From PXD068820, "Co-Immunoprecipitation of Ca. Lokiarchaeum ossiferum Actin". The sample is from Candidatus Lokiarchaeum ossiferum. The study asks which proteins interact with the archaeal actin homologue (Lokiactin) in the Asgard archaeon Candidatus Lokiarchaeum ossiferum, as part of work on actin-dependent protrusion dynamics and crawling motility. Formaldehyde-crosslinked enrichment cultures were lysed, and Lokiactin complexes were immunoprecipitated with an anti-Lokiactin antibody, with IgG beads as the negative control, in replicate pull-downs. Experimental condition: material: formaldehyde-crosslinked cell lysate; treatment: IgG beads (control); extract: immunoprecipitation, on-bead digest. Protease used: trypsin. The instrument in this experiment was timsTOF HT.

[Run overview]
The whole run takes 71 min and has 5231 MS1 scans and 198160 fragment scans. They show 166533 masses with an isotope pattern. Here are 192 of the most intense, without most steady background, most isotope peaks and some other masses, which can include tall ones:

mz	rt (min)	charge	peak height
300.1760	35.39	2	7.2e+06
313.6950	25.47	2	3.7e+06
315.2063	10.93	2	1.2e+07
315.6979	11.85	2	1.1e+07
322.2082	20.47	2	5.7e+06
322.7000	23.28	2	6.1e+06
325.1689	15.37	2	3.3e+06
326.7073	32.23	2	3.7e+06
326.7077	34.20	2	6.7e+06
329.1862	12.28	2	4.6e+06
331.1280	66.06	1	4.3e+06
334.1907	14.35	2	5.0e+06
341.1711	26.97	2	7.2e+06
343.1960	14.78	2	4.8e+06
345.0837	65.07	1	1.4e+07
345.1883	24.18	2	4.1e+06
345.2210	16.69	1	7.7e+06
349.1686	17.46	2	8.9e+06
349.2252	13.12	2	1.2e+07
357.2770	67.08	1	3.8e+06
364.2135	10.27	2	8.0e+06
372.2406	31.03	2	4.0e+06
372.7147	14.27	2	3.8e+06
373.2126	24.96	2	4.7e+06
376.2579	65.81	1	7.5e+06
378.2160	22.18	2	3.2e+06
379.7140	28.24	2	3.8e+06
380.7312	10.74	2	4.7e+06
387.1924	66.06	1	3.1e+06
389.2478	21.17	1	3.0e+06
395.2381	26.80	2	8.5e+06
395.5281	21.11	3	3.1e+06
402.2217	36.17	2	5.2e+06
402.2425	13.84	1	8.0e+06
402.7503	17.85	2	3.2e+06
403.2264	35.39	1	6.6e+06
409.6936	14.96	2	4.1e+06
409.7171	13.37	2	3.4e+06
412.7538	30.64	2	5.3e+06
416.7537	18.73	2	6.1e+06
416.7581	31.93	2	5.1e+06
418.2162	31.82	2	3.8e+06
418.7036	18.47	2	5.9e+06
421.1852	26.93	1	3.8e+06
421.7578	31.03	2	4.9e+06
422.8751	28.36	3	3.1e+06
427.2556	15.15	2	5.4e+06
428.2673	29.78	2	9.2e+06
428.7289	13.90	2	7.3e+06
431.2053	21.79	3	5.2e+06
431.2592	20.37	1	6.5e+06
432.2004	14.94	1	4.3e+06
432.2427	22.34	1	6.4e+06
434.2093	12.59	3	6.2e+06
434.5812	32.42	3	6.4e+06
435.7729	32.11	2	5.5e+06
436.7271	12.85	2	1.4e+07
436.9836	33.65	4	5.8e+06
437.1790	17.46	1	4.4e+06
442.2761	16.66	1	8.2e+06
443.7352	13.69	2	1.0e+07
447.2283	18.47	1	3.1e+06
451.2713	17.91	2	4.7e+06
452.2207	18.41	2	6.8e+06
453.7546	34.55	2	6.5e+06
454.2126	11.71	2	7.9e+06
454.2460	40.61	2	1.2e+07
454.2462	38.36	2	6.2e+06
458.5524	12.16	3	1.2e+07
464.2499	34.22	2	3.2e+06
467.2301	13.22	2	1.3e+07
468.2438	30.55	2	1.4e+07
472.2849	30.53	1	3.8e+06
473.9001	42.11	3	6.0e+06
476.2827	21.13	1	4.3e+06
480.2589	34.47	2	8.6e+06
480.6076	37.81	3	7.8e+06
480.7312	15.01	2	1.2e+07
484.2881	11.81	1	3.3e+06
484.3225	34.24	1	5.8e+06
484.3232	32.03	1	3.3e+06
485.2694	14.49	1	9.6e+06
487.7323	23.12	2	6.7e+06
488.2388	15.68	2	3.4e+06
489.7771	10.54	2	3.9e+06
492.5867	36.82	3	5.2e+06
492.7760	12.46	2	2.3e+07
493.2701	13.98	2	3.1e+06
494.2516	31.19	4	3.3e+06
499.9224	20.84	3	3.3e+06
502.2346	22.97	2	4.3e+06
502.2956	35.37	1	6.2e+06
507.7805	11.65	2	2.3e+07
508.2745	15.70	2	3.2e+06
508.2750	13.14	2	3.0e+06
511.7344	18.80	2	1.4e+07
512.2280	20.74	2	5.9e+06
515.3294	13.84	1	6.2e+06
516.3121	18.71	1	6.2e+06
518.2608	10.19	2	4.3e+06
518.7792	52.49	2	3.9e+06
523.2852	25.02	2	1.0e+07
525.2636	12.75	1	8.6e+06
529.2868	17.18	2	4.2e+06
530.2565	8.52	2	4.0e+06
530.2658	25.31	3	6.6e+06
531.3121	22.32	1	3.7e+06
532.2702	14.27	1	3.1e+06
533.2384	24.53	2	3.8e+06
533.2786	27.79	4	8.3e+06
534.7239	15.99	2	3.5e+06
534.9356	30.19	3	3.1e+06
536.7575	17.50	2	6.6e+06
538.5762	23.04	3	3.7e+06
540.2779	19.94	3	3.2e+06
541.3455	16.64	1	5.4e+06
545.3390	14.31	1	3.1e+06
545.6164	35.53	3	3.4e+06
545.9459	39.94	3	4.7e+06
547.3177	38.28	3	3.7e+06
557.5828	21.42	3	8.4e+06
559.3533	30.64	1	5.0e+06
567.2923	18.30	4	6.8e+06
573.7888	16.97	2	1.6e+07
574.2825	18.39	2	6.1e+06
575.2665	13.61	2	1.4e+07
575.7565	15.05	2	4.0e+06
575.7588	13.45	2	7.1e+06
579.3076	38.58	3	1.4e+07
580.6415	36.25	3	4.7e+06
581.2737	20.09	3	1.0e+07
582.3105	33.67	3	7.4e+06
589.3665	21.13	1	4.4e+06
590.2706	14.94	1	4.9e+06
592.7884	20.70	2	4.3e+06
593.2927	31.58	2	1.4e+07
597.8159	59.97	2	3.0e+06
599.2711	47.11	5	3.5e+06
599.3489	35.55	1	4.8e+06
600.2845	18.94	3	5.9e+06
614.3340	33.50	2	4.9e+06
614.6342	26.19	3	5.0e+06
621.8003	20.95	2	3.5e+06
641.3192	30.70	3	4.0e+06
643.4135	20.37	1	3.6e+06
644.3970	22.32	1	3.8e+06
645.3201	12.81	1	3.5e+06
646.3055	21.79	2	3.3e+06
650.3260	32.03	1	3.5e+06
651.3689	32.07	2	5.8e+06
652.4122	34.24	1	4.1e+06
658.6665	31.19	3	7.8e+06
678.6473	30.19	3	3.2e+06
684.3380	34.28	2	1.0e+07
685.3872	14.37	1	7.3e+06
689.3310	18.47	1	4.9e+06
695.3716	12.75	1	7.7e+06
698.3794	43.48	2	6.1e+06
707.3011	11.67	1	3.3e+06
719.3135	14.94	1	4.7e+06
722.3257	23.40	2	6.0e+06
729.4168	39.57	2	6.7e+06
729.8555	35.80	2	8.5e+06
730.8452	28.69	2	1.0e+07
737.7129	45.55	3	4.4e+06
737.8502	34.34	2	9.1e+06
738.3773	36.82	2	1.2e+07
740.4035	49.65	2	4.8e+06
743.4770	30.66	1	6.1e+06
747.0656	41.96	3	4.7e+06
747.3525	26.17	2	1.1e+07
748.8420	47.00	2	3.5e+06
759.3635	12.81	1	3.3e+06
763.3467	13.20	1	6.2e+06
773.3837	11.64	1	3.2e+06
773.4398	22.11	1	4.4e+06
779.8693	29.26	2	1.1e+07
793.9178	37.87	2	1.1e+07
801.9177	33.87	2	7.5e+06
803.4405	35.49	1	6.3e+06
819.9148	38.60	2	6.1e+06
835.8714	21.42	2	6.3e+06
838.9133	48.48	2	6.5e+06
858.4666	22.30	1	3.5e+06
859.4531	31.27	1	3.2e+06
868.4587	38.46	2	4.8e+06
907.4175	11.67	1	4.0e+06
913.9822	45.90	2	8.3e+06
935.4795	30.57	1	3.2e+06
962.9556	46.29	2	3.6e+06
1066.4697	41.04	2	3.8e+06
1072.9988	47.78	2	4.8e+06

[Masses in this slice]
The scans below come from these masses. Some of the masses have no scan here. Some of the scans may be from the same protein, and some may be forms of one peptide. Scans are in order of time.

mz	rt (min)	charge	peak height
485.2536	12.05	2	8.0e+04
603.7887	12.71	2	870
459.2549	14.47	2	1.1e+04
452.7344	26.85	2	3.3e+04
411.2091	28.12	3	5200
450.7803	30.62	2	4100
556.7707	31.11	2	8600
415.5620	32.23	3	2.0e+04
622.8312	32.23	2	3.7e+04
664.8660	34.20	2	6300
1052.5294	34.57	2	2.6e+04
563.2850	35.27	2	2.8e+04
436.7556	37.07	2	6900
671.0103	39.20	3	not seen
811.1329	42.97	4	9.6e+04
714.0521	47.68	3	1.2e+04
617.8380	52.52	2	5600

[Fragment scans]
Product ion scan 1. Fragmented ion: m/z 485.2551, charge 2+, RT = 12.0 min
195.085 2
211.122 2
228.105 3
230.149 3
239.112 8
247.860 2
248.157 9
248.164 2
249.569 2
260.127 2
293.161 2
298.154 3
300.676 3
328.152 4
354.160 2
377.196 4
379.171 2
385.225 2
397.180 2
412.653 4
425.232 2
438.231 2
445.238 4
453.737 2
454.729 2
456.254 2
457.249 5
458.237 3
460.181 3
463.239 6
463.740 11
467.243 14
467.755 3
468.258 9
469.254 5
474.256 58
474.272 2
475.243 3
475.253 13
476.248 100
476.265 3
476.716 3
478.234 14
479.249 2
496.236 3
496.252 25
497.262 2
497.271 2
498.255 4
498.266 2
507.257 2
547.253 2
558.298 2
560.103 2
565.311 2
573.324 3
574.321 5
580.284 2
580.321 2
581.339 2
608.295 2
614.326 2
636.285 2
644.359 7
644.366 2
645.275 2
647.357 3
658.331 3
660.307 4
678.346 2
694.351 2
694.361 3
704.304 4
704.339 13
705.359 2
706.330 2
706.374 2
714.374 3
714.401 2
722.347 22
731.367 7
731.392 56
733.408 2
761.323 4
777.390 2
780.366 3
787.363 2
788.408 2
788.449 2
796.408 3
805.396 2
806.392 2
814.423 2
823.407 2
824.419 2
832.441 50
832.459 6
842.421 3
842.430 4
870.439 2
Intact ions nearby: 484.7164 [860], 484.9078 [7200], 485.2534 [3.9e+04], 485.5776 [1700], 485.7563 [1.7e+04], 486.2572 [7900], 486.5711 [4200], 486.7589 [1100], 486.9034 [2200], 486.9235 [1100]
What each peak is:
248.16 → y(2) +TK
377.20 → y(3) +E
474.26 → y(4) +P
573.32 → y(5) +V
644.36 → y(6) +A
731.39 → y(7) +S
832.44 → y(8) +T
239.11 → b(2) +HT
397.18 → b(4) +SA
496.25 → b(5) +V
722.35 → b(7) +PE
823.41 → b(8) +T
230.15 → y(2)-H2O
456.25 → y(4)-H2O
714.37 → y(7)-NH3
814.42 → y(8)-H2O
379.17 → b(4)-H2O
478.23 → b(5)-H2O
704.34 → b(7)-H2O
805.40 → b(8)-H2O
211.12 → a(2)
298.15 → a(3)
468.26 → a(5)
694.35 → a(7)
476.25 → parent-H2O^2+
328.15 → int(PET)
Candidates, best first:
* HTSAVPETK (prob. 99%)
From: Ribonuclease PH (NEF87_002550, A0ABY6HS78)

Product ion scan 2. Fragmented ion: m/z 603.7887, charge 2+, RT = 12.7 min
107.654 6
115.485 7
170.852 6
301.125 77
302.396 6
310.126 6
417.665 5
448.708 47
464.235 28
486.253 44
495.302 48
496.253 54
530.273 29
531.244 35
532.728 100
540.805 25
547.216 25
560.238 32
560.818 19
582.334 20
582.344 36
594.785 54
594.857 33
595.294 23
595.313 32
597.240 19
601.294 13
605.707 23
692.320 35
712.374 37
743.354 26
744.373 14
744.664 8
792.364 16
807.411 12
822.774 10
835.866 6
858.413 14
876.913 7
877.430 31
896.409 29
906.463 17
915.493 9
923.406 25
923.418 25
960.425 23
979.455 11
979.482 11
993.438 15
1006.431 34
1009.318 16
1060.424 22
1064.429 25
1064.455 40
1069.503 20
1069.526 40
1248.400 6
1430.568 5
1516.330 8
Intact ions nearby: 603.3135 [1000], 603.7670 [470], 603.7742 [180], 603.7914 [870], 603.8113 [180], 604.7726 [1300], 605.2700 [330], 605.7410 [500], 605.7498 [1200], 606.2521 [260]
What each peak is:
464.24 → y(4)
692.32 → y(6) +NN
906.46 → y(8) +IT
1069.53 → y(9) +Y
301.13 → b(2) +HY
743.35 → b(6)
594.79 → parent-H2O^2+
Candidates, best first:
* HYITNNSETK (prob. 90%)
From: Fibronectin type III-like domain-containing protein (NEF87_000504, A0ABY6HP09)

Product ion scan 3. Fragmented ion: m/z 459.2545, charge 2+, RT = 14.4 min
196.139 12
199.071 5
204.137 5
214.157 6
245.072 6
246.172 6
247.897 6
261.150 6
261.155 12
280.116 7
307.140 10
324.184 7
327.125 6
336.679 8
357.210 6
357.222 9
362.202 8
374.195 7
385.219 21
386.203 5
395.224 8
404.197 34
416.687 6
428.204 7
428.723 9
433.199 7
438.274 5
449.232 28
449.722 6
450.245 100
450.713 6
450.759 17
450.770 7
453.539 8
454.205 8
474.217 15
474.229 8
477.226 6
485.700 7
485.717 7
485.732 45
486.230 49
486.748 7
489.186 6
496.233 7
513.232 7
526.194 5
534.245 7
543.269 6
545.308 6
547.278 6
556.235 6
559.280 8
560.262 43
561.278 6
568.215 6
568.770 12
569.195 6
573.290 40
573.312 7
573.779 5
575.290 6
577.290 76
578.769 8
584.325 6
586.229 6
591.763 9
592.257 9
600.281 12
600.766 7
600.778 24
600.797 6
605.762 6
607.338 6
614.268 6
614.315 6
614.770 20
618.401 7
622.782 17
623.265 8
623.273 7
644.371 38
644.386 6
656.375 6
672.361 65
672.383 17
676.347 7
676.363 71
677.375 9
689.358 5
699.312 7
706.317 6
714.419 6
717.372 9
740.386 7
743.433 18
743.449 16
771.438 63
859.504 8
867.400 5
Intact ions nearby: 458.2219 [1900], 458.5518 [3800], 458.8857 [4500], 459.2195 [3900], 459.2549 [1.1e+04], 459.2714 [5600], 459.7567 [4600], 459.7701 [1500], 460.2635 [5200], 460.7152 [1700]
What each peak is:
204.14 → y(2) +GK
261.16 → y(3) +G
362.20 → y(4) +T
449.23 → y(5) +S
577.29 → y(6) +Q
676.36 → y(7) +V
395.22 → y(8)^2+ +L
559.28 → y(6)-H2O
560.26 → y(6)-NH3
771.44 → y(8)-H2O
214.16 → a(2)
450.25 → parent-H2O^2+
Candidates, best first:
* QLVQSTGGK (prob. 99%)
From: Small ribosomal subunit protein eS27 (rps27e, A0ABY6HP28)

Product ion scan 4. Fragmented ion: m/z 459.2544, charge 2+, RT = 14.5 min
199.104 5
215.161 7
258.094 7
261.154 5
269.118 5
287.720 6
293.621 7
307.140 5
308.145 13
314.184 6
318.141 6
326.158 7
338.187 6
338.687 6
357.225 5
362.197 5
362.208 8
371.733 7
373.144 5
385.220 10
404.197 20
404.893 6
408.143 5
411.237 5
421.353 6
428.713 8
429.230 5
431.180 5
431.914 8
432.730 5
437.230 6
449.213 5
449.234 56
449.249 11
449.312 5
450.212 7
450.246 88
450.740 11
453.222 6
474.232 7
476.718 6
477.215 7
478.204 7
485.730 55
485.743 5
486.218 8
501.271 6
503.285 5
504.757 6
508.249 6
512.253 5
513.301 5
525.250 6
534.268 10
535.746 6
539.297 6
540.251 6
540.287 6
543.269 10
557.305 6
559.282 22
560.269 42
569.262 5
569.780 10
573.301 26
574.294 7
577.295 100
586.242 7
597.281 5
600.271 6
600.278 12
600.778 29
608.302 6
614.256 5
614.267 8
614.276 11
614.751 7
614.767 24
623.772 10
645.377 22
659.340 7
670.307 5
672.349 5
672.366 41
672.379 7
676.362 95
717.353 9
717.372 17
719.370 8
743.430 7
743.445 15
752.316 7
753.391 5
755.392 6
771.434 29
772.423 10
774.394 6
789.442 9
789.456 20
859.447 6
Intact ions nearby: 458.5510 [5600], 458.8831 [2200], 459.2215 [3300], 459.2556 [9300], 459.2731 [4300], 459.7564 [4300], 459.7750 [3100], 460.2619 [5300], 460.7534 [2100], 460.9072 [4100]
Same precursor as scan 3 and at about the same time. Recurring here: that scan's y(3), y(4), y(5), y(6) and y(7).
What each peak is:
261.15 → y(3) +GGK
362.21 → y(4) +T
449.23 → y(5) +S
577.30 → y(6) +Q
676.36 → y(7) +V
338.69 → y(7)^2+
789.44 → y(8) +L
559.28 → y(6)-H2O
560.27 → y(6)-NH3
659.34 → y(7)-NH3
771.43 → y(8)-H2O
772.42 → y(8)-NH3
753.39 → b(8)-H2O
450.25 → parent-H2O^2+
450.74 → parent-NH3^2+
Candidates, best first:
* QLVQSTGGK (prob. 99%)
From: Small ribosomal subunit protein eS27 (rps27e, A0ABY6HP28)

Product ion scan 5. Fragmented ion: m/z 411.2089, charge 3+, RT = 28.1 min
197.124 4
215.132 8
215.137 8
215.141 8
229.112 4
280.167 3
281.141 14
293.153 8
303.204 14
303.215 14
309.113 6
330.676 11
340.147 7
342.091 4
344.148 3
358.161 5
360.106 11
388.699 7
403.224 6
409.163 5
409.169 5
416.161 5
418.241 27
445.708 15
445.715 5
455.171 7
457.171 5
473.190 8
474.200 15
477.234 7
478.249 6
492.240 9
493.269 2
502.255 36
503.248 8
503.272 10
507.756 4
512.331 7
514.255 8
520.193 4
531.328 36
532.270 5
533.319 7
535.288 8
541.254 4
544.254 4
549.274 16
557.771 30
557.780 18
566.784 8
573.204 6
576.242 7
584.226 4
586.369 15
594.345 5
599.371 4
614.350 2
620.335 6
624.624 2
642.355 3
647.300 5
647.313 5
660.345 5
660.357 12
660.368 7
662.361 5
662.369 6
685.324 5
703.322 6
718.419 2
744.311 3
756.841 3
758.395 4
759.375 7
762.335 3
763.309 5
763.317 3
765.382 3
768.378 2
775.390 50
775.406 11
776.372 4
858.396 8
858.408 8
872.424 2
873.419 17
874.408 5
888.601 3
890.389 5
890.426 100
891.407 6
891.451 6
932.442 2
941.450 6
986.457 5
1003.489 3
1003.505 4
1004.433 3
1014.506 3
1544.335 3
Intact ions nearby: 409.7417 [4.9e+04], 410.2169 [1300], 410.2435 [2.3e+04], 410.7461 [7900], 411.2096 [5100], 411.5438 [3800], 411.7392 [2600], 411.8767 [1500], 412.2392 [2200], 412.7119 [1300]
What each peak is:
303.22 → y(2) +RK
418.24 → y(3) +D
531.33 → y(4) +L
660.37 → y(5) +E
775.39 → y(6) +D
890.43 → y(7) +D
445.72 → y(7)^2+
1003.51 → y(8) +I
502.26 → y(8)^2+
566.78 → y(9)^2+ +E
642.36 → y(5)-H2O
872.42 → y(7)-H2O
557.77 → y(9)-H2O^2+
342.09 → int(DDE-H2O)
344.15 → int(IDD)
358.16 → int(EID)
360.11 → int(DDE)
473.19 → int(EIDD)
Candidates, best first:
* VEIDDELDRK (prob. 99%)
From: Myo-inositol 2-dehydrogenase (NEF87_004343, A0ABY6HX08)

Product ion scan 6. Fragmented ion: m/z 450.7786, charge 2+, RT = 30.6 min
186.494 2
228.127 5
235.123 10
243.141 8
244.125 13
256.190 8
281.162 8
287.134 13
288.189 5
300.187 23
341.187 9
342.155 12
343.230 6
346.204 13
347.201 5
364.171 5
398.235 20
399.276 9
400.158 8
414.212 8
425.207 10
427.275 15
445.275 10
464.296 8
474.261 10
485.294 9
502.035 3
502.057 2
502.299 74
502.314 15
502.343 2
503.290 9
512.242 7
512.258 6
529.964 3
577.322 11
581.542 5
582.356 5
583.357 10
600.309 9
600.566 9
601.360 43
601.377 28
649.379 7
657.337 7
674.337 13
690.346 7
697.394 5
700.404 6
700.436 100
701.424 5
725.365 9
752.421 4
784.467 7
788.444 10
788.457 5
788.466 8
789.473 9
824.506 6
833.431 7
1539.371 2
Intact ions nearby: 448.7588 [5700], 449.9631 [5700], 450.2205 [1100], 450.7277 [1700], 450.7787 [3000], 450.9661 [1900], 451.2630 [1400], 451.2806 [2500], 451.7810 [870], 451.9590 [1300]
What each peak is:
346.20 → y(4)
445.28 → y(5) +V
502.30 → y(6) +G
601.36 → y(7) +V
700.44 → y(8) +V
300.19 → b(3) +SLV
243.14 → y(6)-NH3^2+
Candidates, best first:
* SLVVGVAAGK (prob. 99%)
From: Ribonuclease PH (NEF87_002550, A0ABY6HS78)

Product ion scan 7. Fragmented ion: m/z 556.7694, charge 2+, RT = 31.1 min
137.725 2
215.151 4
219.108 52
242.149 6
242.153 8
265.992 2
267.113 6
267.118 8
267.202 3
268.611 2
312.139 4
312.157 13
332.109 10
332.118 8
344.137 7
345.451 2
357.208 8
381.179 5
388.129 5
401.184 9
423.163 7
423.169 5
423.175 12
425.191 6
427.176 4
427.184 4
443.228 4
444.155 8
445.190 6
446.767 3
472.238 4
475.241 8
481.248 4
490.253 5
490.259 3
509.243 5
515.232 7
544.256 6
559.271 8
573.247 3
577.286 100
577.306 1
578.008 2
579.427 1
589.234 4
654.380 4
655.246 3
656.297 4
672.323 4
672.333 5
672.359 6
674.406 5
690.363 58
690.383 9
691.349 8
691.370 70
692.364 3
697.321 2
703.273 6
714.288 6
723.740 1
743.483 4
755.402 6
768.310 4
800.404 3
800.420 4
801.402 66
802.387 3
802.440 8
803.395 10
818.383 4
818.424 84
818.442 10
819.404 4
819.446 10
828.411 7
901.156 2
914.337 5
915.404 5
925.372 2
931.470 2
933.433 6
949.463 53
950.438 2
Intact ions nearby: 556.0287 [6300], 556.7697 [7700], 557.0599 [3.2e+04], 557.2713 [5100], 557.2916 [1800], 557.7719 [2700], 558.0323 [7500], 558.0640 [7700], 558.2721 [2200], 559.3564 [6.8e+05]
What each peak is:
490.25 → y(4)
577.29 → y(5) +S
690.36 → y(6) +I
818.42 → y(7) +Q
949.46 → y(8) +M
475.24 → y(8)^2+
423.17 → b(3) +YMQ
357.21 → y(3)-H2O
472.24 → y(4)-H2O
559.27 → y(5)-H2O
672.36 → y(6)-H2O
800.42 → y(7)-H2O
801.40 → y(7)-NH3
931.47 → y(8)-H2O
267.12 → a(2)
242.15 → int(QI)
332.11 → int(SDE)
445.19 → int(ISDE)
Candidates, best first:
* YMQISDEVK (prob. 99%)
From: Ribonuclease PH (NEF87_002550, A0ABY6HS78)

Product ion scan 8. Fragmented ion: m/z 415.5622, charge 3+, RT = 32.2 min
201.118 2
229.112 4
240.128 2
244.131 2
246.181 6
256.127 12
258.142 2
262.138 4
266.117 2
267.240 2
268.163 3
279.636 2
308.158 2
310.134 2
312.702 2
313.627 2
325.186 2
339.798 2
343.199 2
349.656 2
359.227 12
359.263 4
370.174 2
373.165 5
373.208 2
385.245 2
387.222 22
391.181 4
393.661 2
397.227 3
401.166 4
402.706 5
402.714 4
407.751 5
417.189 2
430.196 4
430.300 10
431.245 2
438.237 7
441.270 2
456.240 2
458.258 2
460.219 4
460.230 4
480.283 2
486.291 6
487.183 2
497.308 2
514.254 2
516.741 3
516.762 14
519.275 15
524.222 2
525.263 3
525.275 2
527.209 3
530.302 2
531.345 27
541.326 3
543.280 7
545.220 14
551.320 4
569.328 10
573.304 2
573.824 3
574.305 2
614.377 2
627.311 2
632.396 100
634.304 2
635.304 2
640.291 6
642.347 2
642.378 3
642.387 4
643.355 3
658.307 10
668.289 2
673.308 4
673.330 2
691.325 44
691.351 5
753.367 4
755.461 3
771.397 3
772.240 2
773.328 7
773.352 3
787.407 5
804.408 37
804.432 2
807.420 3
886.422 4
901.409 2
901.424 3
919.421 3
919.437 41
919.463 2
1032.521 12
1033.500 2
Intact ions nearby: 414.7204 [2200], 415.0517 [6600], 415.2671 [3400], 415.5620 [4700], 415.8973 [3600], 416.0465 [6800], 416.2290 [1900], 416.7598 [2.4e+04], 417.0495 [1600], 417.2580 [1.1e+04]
What each peak is:
262.14 → y(2) +DK
391.18 → y(3) +E
519.28 → y(4) +K
634.30 → y(5) +D
691.33 → y(6) +G
804.41 → y(7) +L
402.71 → y(7)^2+
919.44 → y(8) +D
460.22 → y(8)^2+
1032.52 → y(9) +L
516.76 → y(9)^2+
573.30 → y(10)^2+ +I
441.27 → b(4)
244.13 → y(2)-H2O
673.31 → y(6)-H2O
901.42 → y(8)-H2O
401.17 → int(DLGD)
Candidates, best first:
* VILDLGDKEDK (prob. 99%)
From: Ribonuclease PH (NEF87_002550, A0ABY6HS78)

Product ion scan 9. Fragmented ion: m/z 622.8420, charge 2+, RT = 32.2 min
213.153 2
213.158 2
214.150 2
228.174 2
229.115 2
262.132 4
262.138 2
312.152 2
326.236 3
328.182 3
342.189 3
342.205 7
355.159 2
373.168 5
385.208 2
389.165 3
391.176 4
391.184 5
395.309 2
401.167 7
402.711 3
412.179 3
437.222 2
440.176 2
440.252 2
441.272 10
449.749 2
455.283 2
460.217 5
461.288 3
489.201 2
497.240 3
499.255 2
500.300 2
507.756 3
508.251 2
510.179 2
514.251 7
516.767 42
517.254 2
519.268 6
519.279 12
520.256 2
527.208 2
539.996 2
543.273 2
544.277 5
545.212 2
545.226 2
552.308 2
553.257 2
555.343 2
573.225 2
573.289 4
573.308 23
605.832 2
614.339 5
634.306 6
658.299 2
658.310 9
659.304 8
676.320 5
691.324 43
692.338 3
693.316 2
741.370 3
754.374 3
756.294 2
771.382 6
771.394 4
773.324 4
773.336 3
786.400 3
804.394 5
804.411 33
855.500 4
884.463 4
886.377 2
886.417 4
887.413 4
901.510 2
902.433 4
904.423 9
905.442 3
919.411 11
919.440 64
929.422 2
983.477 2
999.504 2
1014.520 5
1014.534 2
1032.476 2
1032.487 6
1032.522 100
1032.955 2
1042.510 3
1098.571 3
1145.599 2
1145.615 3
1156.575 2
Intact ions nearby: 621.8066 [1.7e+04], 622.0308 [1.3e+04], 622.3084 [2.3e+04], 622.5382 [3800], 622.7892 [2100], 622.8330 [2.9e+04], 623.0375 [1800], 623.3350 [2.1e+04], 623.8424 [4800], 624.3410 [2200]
Same neutral mass as scan 8, in a different charge state and at about the same time. Shared peaks include scan 8's y(5), y(6), y(7), y(7)^2+, y(8), y(9), y(9)^2+ and y(10)^2+.
What each peak is:
262.14 → y(2) +DK
391.18 → y(3) +E
519.28 → y(4) +K
634.31 → y(5) +D
691.32 → y(6) +G
804.41 → y(7) +L
402.71 → y(7)^2+
919.44 → y(8) +D
1032.52 → y(9) +L
516.77 → y(9)^2+
1145.60 → y(10) +I
573.31 → y(10)^2+
213.16 → b(2) +VI
441.27 → b(4) +LD
1098.57 → b(10)
786.40 → y(7)-H2O
1014.52 → y(9)-H2O
507.76 → y(9)-H2O^2+
508.25 → y(9)-NH3^2+
342.21 → int(ILD)
401.17 → int(DLGD)
Candidates, best first:
* VILDLGDKEDK (prob. 99%)
From: Ribonuclease PH (NEF87_002550, A0ABY6HS78)

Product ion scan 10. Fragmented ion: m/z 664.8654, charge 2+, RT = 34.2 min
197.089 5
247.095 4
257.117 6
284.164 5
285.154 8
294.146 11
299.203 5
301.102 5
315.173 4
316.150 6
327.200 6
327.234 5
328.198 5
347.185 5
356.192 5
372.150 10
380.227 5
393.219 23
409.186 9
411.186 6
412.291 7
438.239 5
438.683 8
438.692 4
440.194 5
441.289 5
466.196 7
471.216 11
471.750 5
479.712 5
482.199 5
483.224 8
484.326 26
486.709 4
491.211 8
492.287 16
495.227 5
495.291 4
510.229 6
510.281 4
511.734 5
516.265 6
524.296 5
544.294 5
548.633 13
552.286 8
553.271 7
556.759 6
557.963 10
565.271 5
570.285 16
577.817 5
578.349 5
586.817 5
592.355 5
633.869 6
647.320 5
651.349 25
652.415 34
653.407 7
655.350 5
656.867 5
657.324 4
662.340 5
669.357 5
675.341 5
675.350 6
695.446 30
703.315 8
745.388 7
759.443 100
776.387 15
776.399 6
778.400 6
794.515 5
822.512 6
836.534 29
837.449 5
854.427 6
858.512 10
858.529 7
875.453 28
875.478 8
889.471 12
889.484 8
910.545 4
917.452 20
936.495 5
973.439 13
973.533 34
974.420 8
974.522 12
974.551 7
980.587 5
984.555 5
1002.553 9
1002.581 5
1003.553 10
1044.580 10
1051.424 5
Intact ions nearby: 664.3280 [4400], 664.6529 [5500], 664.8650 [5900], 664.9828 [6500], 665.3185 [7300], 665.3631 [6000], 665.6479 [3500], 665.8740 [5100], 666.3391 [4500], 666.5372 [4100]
What each peak is:
294.15 → y(2) +M(+15.99)K
393.22 → y(3) +V
492.29 → y(4) +V
759.44 → y(7) +PAV
380.23 → y(7)^2+
858.51 → y(8) +V
973.53 → y(9) +D
1044.58 → y(10) +A
586.82 → y(11)^2+ +Q
285.15 → b(3) +VGQ
356.19 → b(4) +A
471.22 → b(5) +D
570.29 → b(6) +V
837.45 → b(9) +PAV
695.45 → y(7)-CH4SO
794.52 → y(8)-CH4SO
577.82 → y(11)-H2O^2+
552.29 → b(6)-H2O
553.27 → b(6)-NH3
328.20 → a(4)
372.15 → int(GQAD)
Candidates, best first:
* VGQADVPAVVVM(+15.99)K (prob. 99%)
From: Ribonuclease PH (NEF87_002550, A0ABY6HS78)

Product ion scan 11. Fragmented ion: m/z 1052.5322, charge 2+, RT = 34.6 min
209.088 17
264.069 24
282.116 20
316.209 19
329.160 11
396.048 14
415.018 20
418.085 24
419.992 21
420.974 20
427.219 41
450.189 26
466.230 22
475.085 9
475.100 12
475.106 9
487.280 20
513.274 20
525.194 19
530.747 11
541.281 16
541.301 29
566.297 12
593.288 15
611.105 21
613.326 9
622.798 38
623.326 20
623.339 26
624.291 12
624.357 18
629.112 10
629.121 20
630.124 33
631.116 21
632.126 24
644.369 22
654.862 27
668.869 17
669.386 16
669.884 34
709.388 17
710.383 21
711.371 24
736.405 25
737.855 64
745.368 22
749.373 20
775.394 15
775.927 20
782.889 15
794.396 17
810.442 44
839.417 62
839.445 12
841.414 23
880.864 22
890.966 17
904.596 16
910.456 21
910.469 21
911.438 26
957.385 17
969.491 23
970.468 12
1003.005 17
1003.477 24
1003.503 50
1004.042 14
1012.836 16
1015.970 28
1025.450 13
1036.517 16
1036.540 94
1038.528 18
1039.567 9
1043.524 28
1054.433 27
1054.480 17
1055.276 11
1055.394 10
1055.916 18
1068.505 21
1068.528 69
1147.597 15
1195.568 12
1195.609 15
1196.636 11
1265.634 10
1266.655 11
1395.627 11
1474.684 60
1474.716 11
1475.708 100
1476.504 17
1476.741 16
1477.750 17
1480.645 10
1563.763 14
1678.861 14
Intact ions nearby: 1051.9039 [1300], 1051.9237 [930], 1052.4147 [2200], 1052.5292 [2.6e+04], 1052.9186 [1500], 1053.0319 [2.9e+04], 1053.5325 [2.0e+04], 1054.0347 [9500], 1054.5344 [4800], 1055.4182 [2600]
What each peak is:
541.30 → y(5)
709.39 → y(7) +PA
810.44 → y(8) +T
1036.54 → y(10) +PE
1265.63 → y(13) +ASA
1003.01 → y(20)^2+
427.22 → b(4)
623.34 → b(6) +PV
710.38 → b(7) +S
839.42 → b(8) +E
910.46 → b(9) +A
1068.53 → b(11) +SA
1563.76 → b(16)
1474.72 → b(15)-H2O
1043.52 → parent-H2O^2+
466.23 → int(PAPEA)
Candidates, best first:
* VPETPVSEASAPETPAPEAPK (prob. 99%)
From: Ribonuclease PH (NEF87_002550, A0ABY6HS78)

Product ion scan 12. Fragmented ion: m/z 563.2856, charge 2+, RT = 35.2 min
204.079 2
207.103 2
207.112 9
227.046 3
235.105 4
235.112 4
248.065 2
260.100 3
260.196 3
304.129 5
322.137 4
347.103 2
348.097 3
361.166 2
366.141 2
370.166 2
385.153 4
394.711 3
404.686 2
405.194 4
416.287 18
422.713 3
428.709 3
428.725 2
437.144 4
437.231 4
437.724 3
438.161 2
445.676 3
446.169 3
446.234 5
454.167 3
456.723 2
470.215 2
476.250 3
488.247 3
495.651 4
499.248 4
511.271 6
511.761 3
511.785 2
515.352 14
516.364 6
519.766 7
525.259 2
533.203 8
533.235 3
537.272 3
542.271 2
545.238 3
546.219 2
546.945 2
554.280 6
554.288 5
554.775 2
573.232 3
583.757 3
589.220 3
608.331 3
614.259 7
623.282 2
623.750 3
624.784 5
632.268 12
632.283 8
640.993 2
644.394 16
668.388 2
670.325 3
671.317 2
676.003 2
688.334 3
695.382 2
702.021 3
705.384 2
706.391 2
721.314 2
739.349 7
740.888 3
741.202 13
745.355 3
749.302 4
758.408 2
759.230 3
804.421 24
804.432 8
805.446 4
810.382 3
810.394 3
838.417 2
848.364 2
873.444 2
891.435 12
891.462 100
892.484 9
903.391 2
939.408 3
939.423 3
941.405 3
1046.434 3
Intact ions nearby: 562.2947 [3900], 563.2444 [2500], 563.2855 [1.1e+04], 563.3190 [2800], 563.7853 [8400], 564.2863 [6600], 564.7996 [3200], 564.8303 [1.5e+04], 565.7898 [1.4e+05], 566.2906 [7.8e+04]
What each peak is:
260.20 → y(2) +IK
416.29 → y(4) +GV
515.35 → y(5) +V
644.39 → y(6) +E
804.43 → y(7) +C(+57.02)
891.46 → y(8) +S
446.23 → y(8)^2+
519.77 → y(9)^2+ +F
235.11 → b(2) +SF
322.14 → b(3) +S
873.44 → y(8)-H2O
437.23 → y(8)-H2O^2+
437.72 → y(8)-NH3^2+
304.13 → b(3)-H2O
749.30 → b(7)-H2O
848.36 → b(8)-H2O
207.11 → a(2)
554.28 → parent-H2O^2+
554.78 → parent-NH3^2+
446.17 → int(C(+57.02)EVG)
Candidates, best first:
* SFSC(+57.02)EVGVIK (prob. 99%)
From: Ribonuclease PH (NEF87_002550, A0ABY6HS78)

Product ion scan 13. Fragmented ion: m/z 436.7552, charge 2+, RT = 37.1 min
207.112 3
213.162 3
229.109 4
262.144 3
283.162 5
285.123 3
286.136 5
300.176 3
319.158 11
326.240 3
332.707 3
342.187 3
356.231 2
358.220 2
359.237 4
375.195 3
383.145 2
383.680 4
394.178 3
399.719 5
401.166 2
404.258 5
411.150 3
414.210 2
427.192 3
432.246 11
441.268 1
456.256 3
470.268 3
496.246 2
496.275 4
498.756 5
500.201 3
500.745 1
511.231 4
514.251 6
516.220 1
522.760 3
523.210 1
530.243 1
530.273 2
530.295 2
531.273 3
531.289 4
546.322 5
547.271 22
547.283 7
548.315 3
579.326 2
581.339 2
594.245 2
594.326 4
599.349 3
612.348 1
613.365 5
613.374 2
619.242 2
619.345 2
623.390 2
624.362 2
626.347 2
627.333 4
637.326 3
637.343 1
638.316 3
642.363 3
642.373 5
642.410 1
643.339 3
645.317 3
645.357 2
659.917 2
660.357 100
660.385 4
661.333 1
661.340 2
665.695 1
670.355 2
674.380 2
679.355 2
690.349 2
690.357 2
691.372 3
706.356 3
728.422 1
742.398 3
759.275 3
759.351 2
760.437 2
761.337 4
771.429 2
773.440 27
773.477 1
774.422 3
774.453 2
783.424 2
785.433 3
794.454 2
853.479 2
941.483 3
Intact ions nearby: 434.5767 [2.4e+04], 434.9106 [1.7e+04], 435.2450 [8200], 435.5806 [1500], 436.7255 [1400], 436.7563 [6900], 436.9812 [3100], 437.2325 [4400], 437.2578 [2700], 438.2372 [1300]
Compared with scan 8, the neutral mass is about 372.17 Da lighter. Recurring here: that scan's b(4) and y(2). Moved by the same mass: scan 8's y(6) to 319.16 (y(3) here), y(7) to 432.25 (y(4) here), y(8) to 547.27 (y(5) here), y(9) to 660.36 (y(6) here).
What each peak is:
262.14 → y(2) +DK
319.16 → y(3) +G
432.25 → y(4) +L
547.27 → y(5) +D
660.36 → y(6) +L
773.44 → y(7) +I
213.16 → b(2) +VI
326.24 → b(3) +L
441.27 → b(4) +D
530.24 → y(5)-NH3
643.34 → y(6)-NH3
401.17 → int(DLGD)
Candidates, best first:
* VILDLGDK (prob. 99%)
From: Ribonuclease PH (NEF87_002550, A0ABY6HS78)

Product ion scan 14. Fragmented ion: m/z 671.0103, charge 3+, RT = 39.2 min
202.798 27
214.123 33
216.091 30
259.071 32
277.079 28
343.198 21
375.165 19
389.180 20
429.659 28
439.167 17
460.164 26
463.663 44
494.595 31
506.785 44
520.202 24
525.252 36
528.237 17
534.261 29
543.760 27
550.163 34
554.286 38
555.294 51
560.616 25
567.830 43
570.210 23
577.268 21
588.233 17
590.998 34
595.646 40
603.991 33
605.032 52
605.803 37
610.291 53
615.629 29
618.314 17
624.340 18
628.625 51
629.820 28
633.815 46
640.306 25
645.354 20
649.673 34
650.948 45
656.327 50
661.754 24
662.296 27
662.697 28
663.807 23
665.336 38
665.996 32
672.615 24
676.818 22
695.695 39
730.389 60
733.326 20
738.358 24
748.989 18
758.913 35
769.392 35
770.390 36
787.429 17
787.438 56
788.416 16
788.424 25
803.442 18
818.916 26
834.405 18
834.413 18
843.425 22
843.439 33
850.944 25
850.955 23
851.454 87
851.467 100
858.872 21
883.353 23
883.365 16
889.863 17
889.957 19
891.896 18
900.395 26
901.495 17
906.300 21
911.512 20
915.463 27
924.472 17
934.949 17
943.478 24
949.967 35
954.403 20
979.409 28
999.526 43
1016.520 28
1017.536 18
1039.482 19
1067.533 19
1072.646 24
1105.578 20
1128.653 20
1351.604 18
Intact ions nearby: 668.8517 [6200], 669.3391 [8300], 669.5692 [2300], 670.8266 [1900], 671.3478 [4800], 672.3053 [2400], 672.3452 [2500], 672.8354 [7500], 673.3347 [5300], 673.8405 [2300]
What each peak is:
788.42 → y(7)
901.50 → y(8) +I
1128.65 → y(10) +VK
730.39 → y(13)^2+ +SDE
850.96 → y(15)^2+ +QI
924.47 → y(16)^2+ +M(+15.99)
439.17 → b(3) +YM(+15.99)Q
883.35 → b(7)
676.82 → b(11)^2+
770.39 → y(7)-H2O
506.79 → y(9)-NH3^2+
915.46 → y(16)-H2O^2+
375.17 → b(3)-CH4SO
649.67 → parent-CH4SO^3+
665.34 → parent-NH3^3+
Candidates, best first:
* YM(+15.99)QISDEVKIENVEVAK (prob. 90%)
From: Ribonuclease PH (NEF87_002550, A0ABY6HS78)

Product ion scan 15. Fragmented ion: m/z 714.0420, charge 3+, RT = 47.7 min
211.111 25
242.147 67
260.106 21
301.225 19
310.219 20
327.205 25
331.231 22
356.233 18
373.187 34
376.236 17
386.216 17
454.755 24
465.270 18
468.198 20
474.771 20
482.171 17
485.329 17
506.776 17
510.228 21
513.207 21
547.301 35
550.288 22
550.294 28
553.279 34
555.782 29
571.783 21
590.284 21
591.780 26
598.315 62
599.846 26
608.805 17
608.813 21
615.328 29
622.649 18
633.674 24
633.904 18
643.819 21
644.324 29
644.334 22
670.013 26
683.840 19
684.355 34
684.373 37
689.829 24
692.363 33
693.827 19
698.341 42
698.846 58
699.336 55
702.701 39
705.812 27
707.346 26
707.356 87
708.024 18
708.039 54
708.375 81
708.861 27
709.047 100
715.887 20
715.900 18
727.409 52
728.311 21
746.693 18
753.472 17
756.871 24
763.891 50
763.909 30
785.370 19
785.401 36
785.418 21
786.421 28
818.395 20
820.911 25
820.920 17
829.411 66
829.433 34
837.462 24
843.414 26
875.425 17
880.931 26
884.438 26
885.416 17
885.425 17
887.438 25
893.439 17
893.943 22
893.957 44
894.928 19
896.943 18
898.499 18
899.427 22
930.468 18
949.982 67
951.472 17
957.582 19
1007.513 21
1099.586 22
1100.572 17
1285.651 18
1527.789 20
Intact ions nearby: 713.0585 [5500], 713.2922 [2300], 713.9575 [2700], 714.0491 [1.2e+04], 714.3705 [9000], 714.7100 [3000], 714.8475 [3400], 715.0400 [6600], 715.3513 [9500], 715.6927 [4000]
What each peak is:
331.23 → y(3) +IAK
547.30 → y(5) +SE
684.37 → y(6) +H
785.42 → y(7) +T
898.50 → y(8) +I
506.78 → y(9)^2+ +N
1099.59 → y(10) +S
550.29 → y(10)^2+
1285.65 → y(12) +AD
707.36 → y(13)^2+ +Q
763.89 → y(14)^2+ +L
829.41 → y(15)^2+ +M
893.44 → y(16)^2+ +Q
949.98 → y(17)^2+ +I
242.15 → b(2) +QL
727.41 → b(6)
698.34 → y(13)-H2O^2+
698.85 → y(13)-NH3^2+
820.91 → y(15)-NH3^2+
884.44 → y(16)-H2O^2+
837.46 → b(7)-H2O
896.94 → b(16)-NH3^2+
708.04 → parent-H2O^3+
708.38 → parent-NH3^3+
373.19 → int(IQM)
893.94 → y(16)^2+ isotope
Candidates, best first:
* QLIQMLQADSNITHSEIAK (prob. 98%)
From: HTH asnC-type domain-containing protein (NEF87_001995, A0ABY6HQL6)

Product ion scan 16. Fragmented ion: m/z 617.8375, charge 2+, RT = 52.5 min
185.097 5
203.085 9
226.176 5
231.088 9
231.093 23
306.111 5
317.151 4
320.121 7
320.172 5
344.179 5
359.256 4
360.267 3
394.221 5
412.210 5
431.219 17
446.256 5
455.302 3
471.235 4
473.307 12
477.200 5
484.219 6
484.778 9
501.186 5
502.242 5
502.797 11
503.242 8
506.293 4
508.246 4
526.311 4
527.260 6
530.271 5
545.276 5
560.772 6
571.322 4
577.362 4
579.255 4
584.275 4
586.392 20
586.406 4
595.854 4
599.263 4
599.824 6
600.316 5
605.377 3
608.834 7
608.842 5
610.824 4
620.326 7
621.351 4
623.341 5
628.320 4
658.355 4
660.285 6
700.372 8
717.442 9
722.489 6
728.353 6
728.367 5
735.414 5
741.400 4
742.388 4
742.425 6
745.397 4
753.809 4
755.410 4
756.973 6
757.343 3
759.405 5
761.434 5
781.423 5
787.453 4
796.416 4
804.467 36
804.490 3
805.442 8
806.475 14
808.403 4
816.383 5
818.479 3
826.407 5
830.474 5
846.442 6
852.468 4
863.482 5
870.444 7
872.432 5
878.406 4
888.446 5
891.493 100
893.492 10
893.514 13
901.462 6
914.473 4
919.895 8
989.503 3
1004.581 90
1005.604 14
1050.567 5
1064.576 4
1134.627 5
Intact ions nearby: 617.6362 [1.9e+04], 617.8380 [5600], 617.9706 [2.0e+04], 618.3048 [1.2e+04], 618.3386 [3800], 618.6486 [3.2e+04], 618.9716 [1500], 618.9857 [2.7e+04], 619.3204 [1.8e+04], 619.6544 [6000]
What each peak is:
473.31 → y(4)
586.39 → y(5) +L
717.44 → y(6) +M
804.47 → y(7) +S
891.49 → y(8) +S
446.26 → y(8)^2+
1004.58 → y(9) +I
502.80 → y(9)^2+
231.09 → b(2) +TE
344.18 → b(3) +I
431.22 → b(4) +S
989.50 → b(9)
787.45 → y(7)-NH3
394.22 → y(7)-NH3^2+
608.83 → parent-H2O^2+
306.11 → int(SSM)
Candidates, best first:
* TEISSMLNLVK (prob. 99%)
From: HTH asnC-type domain-containing protein (NEF87_001995, A0ABY6HQL6)

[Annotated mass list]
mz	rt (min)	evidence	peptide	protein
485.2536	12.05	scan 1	HTSAVPETK	Ribonuclease PH (A0ABY6HS78)
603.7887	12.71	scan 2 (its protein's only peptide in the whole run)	HYITNNSETK	Fibronectin type III-like domain-containing protein (A0ABY6HP09) (rests on one peptide)
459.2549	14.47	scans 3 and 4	QLVQSTGGK	rps27e
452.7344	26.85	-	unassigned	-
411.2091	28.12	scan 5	VEIDDELDRK	Myo-inositol 2-dehydrogenase (A0ABY6HX08)
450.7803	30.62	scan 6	SLVVGVAAGK	Ribonuclease PH (A0ABY6HS78)
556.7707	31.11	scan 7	YMQISDEVK	Ribonuclease PH (A0ABY6HS78)
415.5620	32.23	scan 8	VILDLGDKEDK	Ribonuclease PH (A0ABY6HS78)
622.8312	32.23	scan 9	VILDLGDKEDK	Ribonuclease PH (A0ABY6HS78)
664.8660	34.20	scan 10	VGQADVPAVVVM(+15.99)K	Ribonuclease PH (A0ABY6HS78)
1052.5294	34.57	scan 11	VPETPVSEASAPETPAPEAPK	Ribonuclease PH (A0ABY6HS78)
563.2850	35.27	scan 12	SFSC(+57.02)EVGVIK	Ribonuclease PH (A0ABY6HS78)
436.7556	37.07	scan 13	VILDLGDK	Ribonuclease PH (A0ABY6HS78)
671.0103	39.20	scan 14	YM(+15.99)QISDEVKIENVEVAK	Ribonuclease PH (A0ABY6HS78)
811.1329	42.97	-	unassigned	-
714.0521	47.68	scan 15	QLIQMLQADSNITHSEIAK	HTH asnC-type domain-containing protein (A0ABY6HQL6)
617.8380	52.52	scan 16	TEISSMLNLVK	HTH asnC-type domain-containing protein (A0ABY6HQL6)

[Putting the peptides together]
- Scans 1, 6, 7, 8, 9, 10, 11, 12, 13 and 14: 9 peptides of Ribonuclease PH (NEF87_002550, A0ABY6HS78). These scans cover residues 33-42, 162-171, 176-199, 243-268 and 297-317 of its 322 residues.
- Scans 15 and 16: 2 peptides of HTH asnC-type domain-containing protein (NEF87_001995, A0ABY6HQL6). These scans cover residues 12-30 and 63-73 of its 181 residues.